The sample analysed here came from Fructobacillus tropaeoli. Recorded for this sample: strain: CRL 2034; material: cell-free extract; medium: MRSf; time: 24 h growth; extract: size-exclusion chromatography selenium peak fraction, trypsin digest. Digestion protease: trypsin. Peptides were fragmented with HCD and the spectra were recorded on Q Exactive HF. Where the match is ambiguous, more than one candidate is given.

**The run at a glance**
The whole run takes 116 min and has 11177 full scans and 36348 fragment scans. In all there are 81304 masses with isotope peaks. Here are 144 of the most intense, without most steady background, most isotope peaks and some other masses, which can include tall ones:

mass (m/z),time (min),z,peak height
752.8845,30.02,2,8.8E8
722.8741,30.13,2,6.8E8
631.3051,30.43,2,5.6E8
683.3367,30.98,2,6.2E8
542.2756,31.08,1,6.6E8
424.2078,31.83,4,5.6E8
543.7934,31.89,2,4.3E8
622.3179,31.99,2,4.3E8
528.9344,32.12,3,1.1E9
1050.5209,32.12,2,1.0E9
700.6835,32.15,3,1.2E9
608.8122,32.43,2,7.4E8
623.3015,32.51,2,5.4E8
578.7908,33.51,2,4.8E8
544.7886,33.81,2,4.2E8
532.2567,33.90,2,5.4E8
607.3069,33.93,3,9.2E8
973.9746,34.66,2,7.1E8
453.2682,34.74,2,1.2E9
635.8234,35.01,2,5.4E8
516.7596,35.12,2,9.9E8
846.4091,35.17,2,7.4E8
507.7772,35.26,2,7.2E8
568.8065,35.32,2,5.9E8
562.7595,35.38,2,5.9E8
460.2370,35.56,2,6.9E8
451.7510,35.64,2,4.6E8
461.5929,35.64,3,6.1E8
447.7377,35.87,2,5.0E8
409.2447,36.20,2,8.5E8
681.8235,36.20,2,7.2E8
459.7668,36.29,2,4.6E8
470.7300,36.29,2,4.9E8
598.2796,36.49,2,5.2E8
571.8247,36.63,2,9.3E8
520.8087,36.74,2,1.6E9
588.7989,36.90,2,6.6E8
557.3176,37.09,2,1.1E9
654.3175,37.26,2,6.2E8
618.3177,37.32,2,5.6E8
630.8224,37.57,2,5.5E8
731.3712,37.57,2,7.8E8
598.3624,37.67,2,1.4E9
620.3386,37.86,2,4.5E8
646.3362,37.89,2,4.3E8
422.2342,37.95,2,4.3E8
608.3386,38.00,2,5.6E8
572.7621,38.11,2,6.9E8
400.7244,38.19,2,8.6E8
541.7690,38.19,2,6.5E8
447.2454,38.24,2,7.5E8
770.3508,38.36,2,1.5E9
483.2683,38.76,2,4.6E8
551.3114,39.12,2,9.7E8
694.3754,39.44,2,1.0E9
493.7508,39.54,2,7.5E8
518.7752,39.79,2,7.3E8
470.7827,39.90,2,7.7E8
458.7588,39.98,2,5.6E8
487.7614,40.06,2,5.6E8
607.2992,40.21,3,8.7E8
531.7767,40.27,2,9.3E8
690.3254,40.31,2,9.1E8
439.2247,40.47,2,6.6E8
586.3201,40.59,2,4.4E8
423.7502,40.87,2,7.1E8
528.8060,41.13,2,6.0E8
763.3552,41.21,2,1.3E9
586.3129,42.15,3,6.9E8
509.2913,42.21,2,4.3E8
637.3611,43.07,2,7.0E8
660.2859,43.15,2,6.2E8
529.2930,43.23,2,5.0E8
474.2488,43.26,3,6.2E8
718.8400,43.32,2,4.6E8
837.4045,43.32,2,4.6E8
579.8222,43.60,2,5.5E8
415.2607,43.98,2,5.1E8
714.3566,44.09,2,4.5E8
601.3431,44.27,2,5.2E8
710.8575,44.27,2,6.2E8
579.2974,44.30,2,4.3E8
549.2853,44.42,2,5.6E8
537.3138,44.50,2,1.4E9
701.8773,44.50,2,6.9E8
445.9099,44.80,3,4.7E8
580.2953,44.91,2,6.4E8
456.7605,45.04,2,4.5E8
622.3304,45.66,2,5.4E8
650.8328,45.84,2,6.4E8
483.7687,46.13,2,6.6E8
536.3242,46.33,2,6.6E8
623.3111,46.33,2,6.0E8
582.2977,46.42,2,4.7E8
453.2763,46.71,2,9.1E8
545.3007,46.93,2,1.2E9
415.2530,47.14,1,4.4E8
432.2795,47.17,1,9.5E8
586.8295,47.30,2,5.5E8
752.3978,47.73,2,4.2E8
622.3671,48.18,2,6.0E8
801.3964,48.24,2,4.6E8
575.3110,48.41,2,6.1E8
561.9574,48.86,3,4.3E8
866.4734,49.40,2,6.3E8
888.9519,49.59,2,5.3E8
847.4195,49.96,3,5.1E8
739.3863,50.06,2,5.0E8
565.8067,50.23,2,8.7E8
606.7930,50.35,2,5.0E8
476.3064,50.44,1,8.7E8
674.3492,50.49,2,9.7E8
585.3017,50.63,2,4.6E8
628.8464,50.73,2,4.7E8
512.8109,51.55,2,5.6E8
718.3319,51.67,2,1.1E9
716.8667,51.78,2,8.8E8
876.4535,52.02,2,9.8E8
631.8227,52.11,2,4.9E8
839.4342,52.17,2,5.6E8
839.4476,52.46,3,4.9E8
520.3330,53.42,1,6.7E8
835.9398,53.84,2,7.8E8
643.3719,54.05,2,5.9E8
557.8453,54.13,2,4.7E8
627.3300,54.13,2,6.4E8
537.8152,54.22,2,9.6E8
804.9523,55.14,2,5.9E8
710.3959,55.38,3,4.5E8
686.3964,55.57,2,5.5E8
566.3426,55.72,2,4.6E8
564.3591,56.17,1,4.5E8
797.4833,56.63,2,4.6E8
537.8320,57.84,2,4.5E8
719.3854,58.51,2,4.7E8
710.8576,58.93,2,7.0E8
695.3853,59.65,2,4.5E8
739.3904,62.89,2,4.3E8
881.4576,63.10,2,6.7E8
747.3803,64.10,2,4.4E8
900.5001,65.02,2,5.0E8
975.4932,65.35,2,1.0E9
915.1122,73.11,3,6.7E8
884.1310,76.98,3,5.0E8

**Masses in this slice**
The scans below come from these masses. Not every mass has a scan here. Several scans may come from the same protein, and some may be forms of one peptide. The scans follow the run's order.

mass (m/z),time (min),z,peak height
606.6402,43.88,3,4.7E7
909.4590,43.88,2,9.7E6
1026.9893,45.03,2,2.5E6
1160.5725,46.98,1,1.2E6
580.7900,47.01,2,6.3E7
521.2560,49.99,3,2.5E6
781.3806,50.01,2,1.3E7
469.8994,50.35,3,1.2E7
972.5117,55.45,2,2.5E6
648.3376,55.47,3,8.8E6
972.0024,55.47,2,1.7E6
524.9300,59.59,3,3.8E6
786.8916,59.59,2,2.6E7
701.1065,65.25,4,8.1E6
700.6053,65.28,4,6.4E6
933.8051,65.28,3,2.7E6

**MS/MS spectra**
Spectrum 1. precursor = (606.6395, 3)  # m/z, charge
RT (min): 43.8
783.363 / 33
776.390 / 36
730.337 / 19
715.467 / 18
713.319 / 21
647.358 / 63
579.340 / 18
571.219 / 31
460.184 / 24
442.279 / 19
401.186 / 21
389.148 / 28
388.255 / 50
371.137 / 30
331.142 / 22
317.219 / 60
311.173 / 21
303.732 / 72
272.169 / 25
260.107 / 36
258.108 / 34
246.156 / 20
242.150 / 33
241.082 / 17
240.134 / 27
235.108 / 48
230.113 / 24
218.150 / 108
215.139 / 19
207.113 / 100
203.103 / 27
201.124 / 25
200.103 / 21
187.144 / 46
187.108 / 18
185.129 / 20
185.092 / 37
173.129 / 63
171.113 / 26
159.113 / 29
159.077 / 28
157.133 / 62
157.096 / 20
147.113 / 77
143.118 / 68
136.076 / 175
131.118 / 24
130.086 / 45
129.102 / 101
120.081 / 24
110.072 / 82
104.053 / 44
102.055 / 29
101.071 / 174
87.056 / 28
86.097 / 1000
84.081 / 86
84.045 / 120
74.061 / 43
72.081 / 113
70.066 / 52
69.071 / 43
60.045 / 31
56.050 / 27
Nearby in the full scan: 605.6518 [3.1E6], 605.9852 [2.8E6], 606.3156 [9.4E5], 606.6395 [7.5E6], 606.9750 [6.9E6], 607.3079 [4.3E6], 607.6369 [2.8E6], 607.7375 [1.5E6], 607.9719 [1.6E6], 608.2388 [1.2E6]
Peak labels:
147.113 y1
74.061 y1^2
218.150 y2
317.219 y3
159.113 y3^2
388.255 y4
647.358 y6
776.390 y7
730.337 b7
401.186 b8^2
129.102 y1-18
130.086 y1-17
201.124 y2-17
240.134 b2-17
120.081 b2-18^2
185.092 b3-17^2
713.319 b7-17
783.363 b8-18
101.071 a1
143.118 int. AV-28
157.133 int. AI-28
159.077 int. AS
171.113 int. AV
185.129 int. AI
200.103 int. QA
230.113 int. ASA
242.150 int. IQ
258.108 int. QE
260.107 int. MQ
331.142 int. MQA
371.137 int. QEM-18
389.148 int. QEM
460.184 int. EMQA
60.045 S immonium
72.081 V immonium
84.045 E-18 immonium
84.081 K-17 immonium
86.097 L/I immonium
102.055 E immonium
104.053 M immonium
Match: QKEDASAAIQEMQAVAK
Confidence in the match: 99%

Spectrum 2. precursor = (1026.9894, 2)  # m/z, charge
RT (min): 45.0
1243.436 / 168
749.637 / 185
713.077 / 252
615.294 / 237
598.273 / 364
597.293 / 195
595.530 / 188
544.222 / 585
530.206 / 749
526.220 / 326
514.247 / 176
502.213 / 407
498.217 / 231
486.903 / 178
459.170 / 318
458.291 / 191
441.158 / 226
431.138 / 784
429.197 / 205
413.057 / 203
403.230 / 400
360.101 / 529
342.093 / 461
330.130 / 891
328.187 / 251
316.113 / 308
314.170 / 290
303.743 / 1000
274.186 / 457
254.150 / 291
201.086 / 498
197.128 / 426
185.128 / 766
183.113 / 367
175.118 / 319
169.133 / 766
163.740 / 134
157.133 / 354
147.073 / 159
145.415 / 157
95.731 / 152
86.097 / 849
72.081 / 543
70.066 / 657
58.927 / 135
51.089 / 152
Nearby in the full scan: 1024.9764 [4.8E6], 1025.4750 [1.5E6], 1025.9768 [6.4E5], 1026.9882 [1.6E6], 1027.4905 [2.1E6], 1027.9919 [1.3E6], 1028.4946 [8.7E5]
Peak labels:
175.118 y1
274.186 y2
403.230 y3
185.128 b2
314.170 b3
429.197 b4
544.222 b5
157.133 a2
254.150 int. PVG
316.113 int. AED
328.187 int. VEV
330.130 int. DDV
342.093 int. EDD-18
360.101 int. EDD
431.138 int. AEDD
459.170 int. EDDV
70.066 P immonium
72.081 V immonium
86.097 L/I immonium
Match: IAEDDVPVGPDEEANVEVR
Confidence in the match: 90%

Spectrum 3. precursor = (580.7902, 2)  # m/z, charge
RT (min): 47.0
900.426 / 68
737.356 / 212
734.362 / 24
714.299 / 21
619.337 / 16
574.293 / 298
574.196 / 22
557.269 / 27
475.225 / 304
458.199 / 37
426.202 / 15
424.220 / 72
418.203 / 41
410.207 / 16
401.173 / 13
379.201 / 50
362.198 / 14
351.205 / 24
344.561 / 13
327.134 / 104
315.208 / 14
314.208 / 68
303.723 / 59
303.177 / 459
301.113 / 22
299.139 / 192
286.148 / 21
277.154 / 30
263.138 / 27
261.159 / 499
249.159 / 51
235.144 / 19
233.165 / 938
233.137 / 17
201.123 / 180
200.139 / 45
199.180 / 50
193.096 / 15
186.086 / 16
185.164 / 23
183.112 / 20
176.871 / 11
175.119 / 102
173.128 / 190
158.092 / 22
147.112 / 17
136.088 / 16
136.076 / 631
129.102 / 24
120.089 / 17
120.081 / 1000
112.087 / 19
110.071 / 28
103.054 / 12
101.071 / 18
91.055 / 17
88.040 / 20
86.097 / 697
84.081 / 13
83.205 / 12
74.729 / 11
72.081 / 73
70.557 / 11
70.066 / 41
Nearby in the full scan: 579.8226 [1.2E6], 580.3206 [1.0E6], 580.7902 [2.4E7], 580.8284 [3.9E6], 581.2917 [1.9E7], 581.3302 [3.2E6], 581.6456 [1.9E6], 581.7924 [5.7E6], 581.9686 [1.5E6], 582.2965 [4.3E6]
Peak labels:
175.119 y1
303.177 y3
418.203 y4
475.225 y5
574.293 y6
737.356 y7
900.426 y8
261.159 b2
424.220 b3
158.092 y1-17
286.148 y3-17
401.173 y4-17
458.199 y5-17
557.269 y6-17
233.165 a2
235.144 int. YV-28
249.159 int. LY-28
263.138 int. YV
277.154 int. LY
299.139 int. YY-28
301.113 int. GDGA
327.134 int. YY
426.202 int. YYV
72.081 V immonium
86.097 L/I immonium
88.040 D immonium
112.087 R-17 immonium
120.081 F immonium
136.076 Y immonium
Match: FLYYVGDGAR
Confidence in the match: 99%

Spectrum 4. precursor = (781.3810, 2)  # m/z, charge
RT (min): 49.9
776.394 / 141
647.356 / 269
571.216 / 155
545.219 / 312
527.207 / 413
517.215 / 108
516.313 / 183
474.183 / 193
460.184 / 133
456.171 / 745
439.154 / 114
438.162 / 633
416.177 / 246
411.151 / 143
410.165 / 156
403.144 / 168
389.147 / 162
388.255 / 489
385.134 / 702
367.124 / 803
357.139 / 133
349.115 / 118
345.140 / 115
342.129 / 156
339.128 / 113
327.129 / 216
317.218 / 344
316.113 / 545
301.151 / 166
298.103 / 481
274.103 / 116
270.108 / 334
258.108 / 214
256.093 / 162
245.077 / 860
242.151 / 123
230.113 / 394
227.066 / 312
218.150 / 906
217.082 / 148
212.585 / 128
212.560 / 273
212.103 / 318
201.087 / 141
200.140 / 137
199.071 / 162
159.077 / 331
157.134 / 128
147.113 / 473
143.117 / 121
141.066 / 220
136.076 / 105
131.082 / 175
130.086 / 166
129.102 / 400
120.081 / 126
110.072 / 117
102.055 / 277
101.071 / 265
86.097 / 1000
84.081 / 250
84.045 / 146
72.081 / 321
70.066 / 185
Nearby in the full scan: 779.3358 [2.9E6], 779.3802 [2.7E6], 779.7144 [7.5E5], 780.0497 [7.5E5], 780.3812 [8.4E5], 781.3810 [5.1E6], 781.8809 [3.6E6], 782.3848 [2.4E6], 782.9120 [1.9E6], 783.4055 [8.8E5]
Against scan 1, the neutral mass is about 256.15 Da lighter. The peaks in common include that scan's y1, y2, y3, y4, y6 and y7. Shifted by that mass: that scan's b7 to 474.183 (b5 here).
Peak labels:
147.113 y1
218.150 y2
317.218 y3
388.255 y4
516.313 y5
647.356 y6
776.394 y7
245.077 b2
316.113 b3
403.144 b4
474.183 b5
545.219 b6
129.102 y1-18
130.086 y1-17
200.140 y2-18
227.066 b2-18
298.103 b3-18
385.134 b4-18
456.171 b5-18
527.207 b6-18
102.055 a1
217.082 a2
131.082 int. AS-28
141.066 int. AS-18
159.077 int. AS
212.103 int. ASA-18
230.113 int. ASA
242.151 int. IQ
256.093 int. DAS-18
258.108 int. QE
274.103 int. DAS
301.151 int. ASAA
345.140 int. DASA
389.147 int. QEM
460.184 int. EMQA
72.081 V immonium
84.045 E-18 immonium
84.081 K-17 immonium
86.097 L/I immonium
101.071 Q immonium
Match: EDASAAIQEMQAVAK
Confidence in the match: 99%

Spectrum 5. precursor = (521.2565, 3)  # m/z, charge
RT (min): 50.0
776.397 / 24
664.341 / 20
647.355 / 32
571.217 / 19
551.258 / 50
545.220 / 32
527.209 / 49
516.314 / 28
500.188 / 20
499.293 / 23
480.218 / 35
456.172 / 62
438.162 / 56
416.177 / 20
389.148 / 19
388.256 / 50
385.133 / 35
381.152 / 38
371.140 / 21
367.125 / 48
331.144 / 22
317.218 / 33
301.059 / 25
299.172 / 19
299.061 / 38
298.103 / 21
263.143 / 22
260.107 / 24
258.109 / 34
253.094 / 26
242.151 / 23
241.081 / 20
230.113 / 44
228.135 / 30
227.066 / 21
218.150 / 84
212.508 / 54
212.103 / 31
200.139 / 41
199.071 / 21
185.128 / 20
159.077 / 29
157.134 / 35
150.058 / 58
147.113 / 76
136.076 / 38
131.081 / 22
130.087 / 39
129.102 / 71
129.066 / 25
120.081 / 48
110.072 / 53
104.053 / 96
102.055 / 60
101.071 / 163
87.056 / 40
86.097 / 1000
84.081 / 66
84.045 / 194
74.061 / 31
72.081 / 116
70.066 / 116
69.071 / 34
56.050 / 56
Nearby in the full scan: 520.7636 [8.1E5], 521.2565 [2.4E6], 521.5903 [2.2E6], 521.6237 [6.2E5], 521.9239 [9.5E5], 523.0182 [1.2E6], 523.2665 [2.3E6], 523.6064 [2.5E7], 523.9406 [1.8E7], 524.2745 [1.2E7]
Same neutral mass as scan 4, at another charge and at about the same time. Shared peaks include that scan's b6, y1, y2, y3, y4, y5, y6 and y7.
Peak labels:
147.113 y1
74.061 y1^2
218.150 y2
317.218 y3
388.256 y4
516.314 y5
647.355 y6
776.397 y7
545.220 b6
129.102 y1-18
130.087 y1-17
200.139 y2-18
499.293 y5-17
227.066 b2-18
298.103 b3-18
385.133 b4-18
456.172 b5-18
527.209 b6-18
102.055 a1
131.081 int. AS-28
157.134 int. AI-28
159.077 int. AS
185.128 int. AI
212.103 int. ASA-18
230.113 int. ASA
242.151 int. IQ
258.109 int. QE
260.107 int. MQ
299.172 int. QAV
331.144 int. MQA
371.140 int. QEM-18
389.148 int. QEM
72.081 V immonium
84.045 E-18 immonium
84.081 K-17 immonium
86.097 L/I immonium
101.071 Q immonium
104.053 M immonium
Match: EDASAAIQEMQAVAK
Confidence in the match: 99%

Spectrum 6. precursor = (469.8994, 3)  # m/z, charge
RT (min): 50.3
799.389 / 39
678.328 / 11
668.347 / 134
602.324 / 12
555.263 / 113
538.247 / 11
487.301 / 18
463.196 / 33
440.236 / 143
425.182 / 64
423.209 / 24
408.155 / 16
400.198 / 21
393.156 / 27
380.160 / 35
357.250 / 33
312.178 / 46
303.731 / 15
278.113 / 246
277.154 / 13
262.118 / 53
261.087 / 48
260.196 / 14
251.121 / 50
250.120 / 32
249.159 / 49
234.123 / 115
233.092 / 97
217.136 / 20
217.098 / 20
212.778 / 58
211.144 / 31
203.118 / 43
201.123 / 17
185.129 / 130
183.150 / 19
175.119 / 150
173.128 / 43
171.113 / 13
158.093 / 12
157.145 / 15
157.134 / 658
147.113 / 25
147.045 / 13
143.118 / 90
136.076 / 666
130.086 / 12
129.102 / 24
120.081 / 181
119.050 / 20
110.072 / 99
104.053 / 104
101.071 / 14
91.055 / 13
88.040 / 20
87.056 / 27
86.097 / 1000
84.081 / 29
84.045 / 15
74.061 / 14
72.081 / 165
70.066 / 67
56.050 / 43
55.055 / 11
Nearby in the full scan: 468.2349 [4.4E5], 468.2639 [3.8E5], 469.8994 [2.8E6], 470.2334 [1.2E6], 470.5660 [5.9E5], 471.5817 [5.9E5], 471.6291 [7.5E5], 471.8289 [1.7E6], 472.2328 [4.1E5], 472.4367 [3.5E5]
Peak labels:
175.119 y1
312.178 y2
440.236 y3
555.263 y4
668.347 y5
799.389 y6
400.198 y6^2
185.129 b2
158.093 y1-17
423.209 y3-17
157.134 a2
234.123 int. NF-28
249.159 int. LY-28
250.120 int. YN-28
262.118 int. NF
277.154 int. LY
278.113 int. YN
393.156 int. NFM
425.182 int. YNF
84.045 Q-17 immonium
86.097 L/I immonium
87.056 N immonium
88.040 D immonium
101.071 Q immonium
104.053 M immonium
110.072 H immonium
120.081 F immonium
136.076 Y immonium
Match: ALYNFMLDQHR
Confidence in the match: 99%

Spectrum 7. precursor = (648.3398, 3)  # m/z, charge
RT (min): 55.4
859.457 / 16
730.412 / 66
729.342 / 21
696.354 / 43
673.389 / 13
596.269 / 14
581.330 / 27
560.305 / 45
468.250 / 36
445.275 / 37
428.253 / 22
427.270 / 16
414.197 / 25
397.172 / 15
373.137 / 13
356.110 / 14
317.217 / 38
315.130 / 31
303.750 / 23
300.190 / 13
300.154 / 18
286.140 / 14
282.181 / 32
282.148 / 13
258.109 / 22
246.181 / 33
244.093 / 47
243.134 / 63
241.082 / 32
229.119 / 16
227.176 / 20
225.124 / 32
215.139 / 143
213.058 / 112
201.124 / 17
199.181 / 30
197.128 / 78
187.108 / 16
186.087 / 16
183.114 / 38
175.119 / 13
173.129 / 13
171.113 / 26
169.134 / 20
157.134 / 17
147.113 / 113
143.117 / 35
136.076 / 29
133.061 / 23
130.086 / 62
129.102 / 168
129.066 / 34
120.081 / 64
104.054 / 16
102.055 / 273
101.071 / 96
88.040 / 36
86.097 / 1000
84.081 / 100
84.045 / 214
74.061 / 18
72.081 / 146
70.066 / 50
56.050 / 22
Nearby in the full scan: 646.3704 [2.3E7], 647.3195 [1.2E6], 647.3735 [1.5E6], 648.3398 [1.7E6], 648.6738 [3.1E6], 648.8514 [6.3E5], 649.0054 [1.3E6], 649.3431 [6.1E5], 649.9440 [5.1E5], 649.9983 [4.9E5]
Peak labels:
147.113 y1
74.061 y1^2
246.181 y2
317.217 y3
445.275 y4
560.305 y5
673.389 y6
730.412 y7
859.457 y8
243.134 b2
129.102 y1-18
130.086 y1-17
300.190 y3-17
427.270 y4-18
428.253 y4-17
225.124 b2-18
468.250 b4-18
581.330 b5-18
696.354 b6-18
102.055 a1
215.139 a2
143.117 int. GL-28
171.113 int. GL
201.124 int. DL-28
229.119 int. DL
244.093 int. DQ
258.109 int. QE
286.140 int. GLD
300.154 int. LEG
315.130 int. DQA
373.137 int. DQE
414.197 int. GLDQ
72.081 V immonium
84.045 E-18 immonium
84.081 K-17 immonium
86.097 L/I immonium
88.040 D immonium
101.071 Q immonium
Match: EIKDLDQELEGLDQAVK
Confidence in the match: 99%

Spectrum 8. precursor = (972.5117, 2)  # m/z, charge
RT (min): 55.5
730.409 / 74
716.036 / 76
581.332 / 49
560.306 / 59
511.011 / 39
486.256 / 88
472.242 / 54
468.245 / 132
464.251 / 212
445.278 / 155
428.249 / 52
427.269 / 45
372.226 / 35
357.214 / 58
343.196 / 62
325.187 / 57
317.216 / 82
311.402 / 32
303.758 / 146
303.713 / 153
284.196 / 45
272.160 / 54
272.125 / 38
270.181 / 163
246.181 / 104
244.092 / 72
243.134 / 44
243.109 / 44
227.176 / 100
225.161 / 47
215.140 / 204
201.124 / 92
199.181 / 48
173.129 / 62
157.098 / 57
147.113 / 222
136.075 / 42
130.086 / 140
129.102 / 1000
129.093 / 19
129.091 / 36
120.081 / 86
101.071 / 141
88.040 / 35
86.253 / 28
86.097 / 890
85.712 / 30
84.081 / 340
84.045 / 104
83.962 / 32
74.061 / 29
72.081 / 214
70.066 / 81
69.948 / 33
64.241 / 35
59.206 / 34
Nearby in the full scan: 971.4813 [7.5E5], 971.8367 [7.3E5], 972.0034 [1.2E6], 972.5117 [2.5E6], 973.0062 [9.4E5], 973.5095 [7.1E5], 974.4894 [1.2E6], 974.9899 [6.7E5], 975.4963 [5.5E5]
Peak labels:
147.113 y1
246.181 y2
317.216 y3
445.278 y4
560.306 y5
730.409 y7
243.134 b2
486.256 b4
129.102 y1-18
130.086 y1-17
427.269 y4-18
428.249 y4-17
468.245 b4-18
581.332 b5-18
215.140 a2
357.214 int. IKD
472.242 int. KDLD
72.081 V immonium
84.045 E-18 immonium
84.081 K-17 immonium
86.097 L/I immonium
88.040 D immonium
101.071 Q immonium
Match: EIKDLDQELEGLDQAVK picked at isotope +1
Confidence in the match: 90%

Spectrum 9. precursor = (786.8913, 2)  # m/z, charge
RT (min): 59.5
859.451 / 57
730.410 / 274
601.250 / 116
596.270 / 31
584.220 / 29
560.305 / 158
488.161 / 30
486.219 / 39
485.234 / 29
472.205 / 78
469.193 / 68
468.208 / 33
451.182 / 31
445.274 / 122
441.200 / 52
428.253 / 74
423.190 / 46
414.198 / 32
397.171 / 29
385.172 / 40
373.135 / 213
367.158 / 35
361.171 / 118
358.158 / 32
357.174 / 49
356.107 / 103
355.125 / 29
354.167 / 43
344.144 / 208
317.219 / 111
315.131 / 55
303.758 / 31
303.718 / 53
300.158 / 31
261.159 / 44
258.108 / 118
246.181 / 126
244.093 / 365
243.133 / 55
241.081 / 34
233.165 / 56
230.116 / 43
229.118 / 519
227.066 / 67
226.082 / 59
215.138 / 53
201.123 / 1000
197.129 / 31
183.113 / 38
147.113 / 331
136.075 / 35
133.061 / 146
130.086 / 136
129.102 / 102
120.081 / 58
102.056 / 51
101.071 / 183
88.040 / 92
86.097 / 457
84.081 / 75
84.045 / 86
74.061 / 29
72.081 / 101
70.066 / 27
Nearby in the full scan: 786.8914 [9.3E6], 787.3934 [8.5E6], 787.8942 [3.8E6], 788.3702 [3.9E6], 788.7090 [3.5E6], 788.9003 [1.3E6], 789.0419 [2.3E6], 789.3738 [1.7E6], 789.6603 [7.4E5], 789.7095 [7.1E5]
Relative to scan 7, this peptide measures about 370.23 Da lighter. Recurring here: scan 7's y1, y2, y3, y4, y5, y7 and y8.
Peak labels:
147.113 y1
246.181 y2
317.219 y3
445.274 y4
560.305 y5
730.410 y7
859.451 y8
229.118 b2
344.144 b3
472.205 b4
601.250 b5
129.102 y1-18
130.086 y1-17
428.253 y4-17
584.220 b5-17
88.040 a1
201.123 a2
215.138 int. EL-28
243.133 int. EL
244.093 int. DQ
258.108 int. QE
300.158 int. LEG
315.131 int. DQA
355.125 int. DQE-18
357.174 int. LDQ
373.135 int. DQE
414.198 int. GLDQ
486.219 int. LDQE
72.081 V immonium
84.045 E-18 immonium
84.081 K-17 immonium
86.097 L/I immonium
101.071 Q immonium
102.056 E immonium
Match: DLDQELEGLDQAVK
Confidence in the match: 99%

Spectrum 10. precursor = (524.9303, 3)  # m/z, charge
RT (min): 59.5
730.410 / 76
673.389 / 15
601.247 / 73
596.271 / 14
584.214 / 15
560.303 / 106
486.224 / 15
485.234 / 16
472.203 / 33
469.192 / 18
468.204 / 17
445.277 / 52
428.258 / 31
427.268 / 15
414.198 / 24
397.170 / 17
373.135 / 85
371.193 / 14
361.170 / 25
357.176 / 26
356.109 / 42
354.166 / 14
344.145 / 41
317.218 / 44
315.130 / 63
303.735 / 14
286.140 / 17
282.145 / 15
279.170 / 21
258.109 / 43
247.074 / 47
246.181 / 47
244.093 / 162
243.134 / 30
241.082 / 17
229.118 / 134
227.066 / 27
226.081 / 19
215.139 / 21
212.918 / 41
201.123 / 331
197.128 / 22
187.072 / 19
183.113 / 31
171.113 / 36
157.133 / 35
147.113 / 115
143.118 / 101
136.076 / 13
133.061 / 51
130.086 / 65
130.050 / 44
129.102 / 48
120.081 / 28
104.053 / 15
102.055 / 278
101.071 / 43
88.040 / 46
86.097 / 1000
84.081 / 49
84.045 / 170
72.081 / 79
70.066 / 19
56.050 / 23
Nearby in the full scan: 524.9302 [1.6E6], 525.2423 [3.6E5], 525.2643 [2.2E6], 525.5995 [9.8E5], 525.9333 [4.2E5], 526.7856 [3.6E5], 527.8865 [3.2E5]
Same neutral mass as scan 9, in a different charge state and at about the same time. Recurring here: scan 9's b4, b5, y1, y2, y3, y4, y5 and y7.
Peak labels:
147.113 y1
246.181 y2
317.218 y3
445.277 y4
560.303 y5
673.389 y6
730.410 y7
229.118 b2
344.145 b3
472.203 b4
601.247 b5
129.102 y1-18
130.086 y1-17
427.268 y4-18
584.214 b5-17
88.040 a1
201.123 a2
143.118 int. GL-28
171.113 int. GL
187.072 int. EG
215.139 int. EL-28
243.134 int. EL
244.093 int. DQ
258.109 int. QE
286.140 int. GLD
315.130 int. DQA
357.176 int. LDQ
371.193 int. QEL
373.135 int. DQE
414.198 int. GLDQ
72.081 V immonium
84.045 E-18 immonium
84.081 K-17 immonium
86.097 L/I immonium
101.071 Q immonium
102.055 E immonium
Match: DLDQELEGLDQAVK
Confidence in the match: 99%

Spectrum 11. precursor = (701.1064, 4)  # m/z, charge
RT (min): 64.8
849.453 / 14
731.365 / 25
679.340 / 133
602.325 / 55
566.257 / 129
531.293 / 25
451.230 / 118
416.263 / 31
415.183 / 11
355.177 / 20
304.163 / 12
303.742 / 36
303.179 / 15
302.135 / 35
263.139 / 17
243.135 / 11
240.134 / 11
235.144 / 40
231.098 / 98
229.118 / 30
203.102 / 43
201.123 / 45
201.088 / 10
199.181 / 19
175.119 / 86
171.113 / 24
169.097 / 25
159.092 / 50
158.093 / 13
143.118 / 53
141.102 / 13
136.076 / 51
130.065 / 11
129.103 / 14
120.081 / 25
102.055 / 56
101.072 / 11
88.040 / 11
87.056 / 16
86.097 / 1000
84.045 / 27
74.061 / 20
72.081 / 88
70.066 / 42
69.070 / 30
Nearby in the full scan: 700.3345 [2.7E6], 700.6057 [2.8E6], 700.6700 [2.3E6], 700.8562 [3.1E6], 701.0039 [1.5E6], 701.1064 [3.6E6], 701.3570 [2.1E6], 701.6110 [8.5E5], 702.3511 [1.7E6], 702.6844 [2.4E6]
Peak labels:
175.119 y1
304.163 y2
451.230 y3
566.257 y4
679.340 y5
849.453 y7
231.098 b2
302.135 b3
158.093 y1-17
74.061 a1
203.102 a2
141.102 int. AP-28
143.118 int. IG-28
169.097 int. AP
171.113 int. IG
201.088 int. EA
201.123 int. DL-28
229.118 int. DL
240.134 int. APA
243.135 int. EI
355.177 int. PAW
415.183 int. IGED
70.066 P immonium
84.045 E-18 immonium
86.097 L/I immonium
88.040 D immonium
102.055 E immonium
120.081 F immonium
136.076 Y immonium
159.092 W immonium
Match: TEAPAWLKPHYEIGEDLGILDFER picked at isotope +2
Confidence in the match: 90%

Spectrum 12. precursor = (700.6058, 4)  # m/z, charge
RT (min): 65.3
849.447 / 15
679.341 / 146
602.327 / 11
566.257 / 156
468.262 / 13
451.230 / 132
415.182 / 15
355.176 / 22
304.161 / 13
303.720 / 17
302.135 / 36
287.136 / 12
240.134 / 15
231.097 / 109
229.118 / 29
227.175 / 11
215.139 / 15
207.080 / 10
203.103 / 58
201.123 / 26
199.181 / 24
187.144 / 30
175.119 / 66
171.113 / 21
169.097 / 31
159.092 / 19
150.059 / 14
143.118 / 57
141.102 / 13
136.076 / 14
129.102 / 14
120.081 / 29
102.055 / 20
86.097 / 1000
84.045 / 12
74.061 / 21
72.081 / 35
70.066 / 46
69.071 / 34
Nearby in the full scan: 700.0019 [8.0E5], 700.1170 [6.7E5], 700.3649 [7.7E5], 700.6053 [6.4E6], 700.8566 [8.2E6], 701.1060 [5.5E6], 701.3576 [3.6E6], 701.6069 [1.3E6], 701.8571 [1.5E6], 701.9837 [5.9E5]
Peak labels:
175.119 y1
304.161 y2
451.230 y3
566.257 y4
679.341 y5
849.447 y7
231.097 b2
302.135 b3
287.136 y2-17
74.061 a1
203.103 a2
141.102 int. AP-28
143.118 int. IG-28
169.097 int. AP
171.113 int. IG
199.181 int. IL-28
201.123 int. DL-28
227.175 int. IL
229.118 int. DL
240.134 int. APA
355.176 int. PAW
415.182 int. IGED
468.262 int. PAWL
70.066 P immonium
84.045 E-18 immonium
86.097 L/I immonium
102.055 E immonium
120.081 F immonium
136.076 Y immonium
159.092 W immonium
Match: TEAPAWLKPHYEIGEDLGILDFER
Confidence in the match: 90%

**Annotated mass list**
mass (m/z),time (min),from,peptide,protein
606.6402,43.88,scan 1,QKEDASAAIQEMQAVAK,serS
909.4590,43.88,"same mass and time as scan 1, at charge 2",QKEDASAAIQEMQAVAK,serS
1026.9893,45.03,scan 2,IAEDDVPVGPDEEANVEVR,serS
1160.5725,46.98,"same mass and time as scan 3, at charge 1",FLYYVGDGAR,serS
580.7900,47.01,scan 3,FLYYVGDGAR,serS
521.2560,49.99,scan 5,EDASAAIQEMQAVAK,serS
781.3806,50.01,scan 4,EDASAAIQEMQAVAK,serS
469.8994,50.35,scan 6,ALYNFMLDQHR,serS
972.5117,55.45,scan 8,EIKDLDQELEGLDQAVK picked at isotope +1,serS
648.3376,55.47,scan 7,EIKDLDQELEGLDQAVK,serS
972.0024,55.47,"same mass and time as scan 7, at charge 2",EIKDLDQELEGLDQAVK,serS
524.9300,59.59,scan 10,DLDQELEGLDQAVK,serS
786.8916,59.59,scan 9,DLDQELEGLDQAVK,serS
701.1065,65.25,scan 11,TEAPAWLKPHYEIGEDLGILDFER picked at isotope +2,serS
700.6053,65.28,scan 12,TEAPAWLKPHYEIGEDLGILDFER,serS
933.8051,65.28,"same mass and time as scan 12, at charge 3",TEAPAWLKPHYEIGEDLGILDFER,serS

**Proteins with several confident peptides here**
- Scans 1, 2, 3, 4, 5, 6, 7, 8, 9, 10, 11 and 12: 8 peptides of Serine--tRNA ligase (serS, A0A3F3H1T6). These scans cover residues 65-98, 107-125, 140-163, 172-181 and 185-195 of its 436 residues.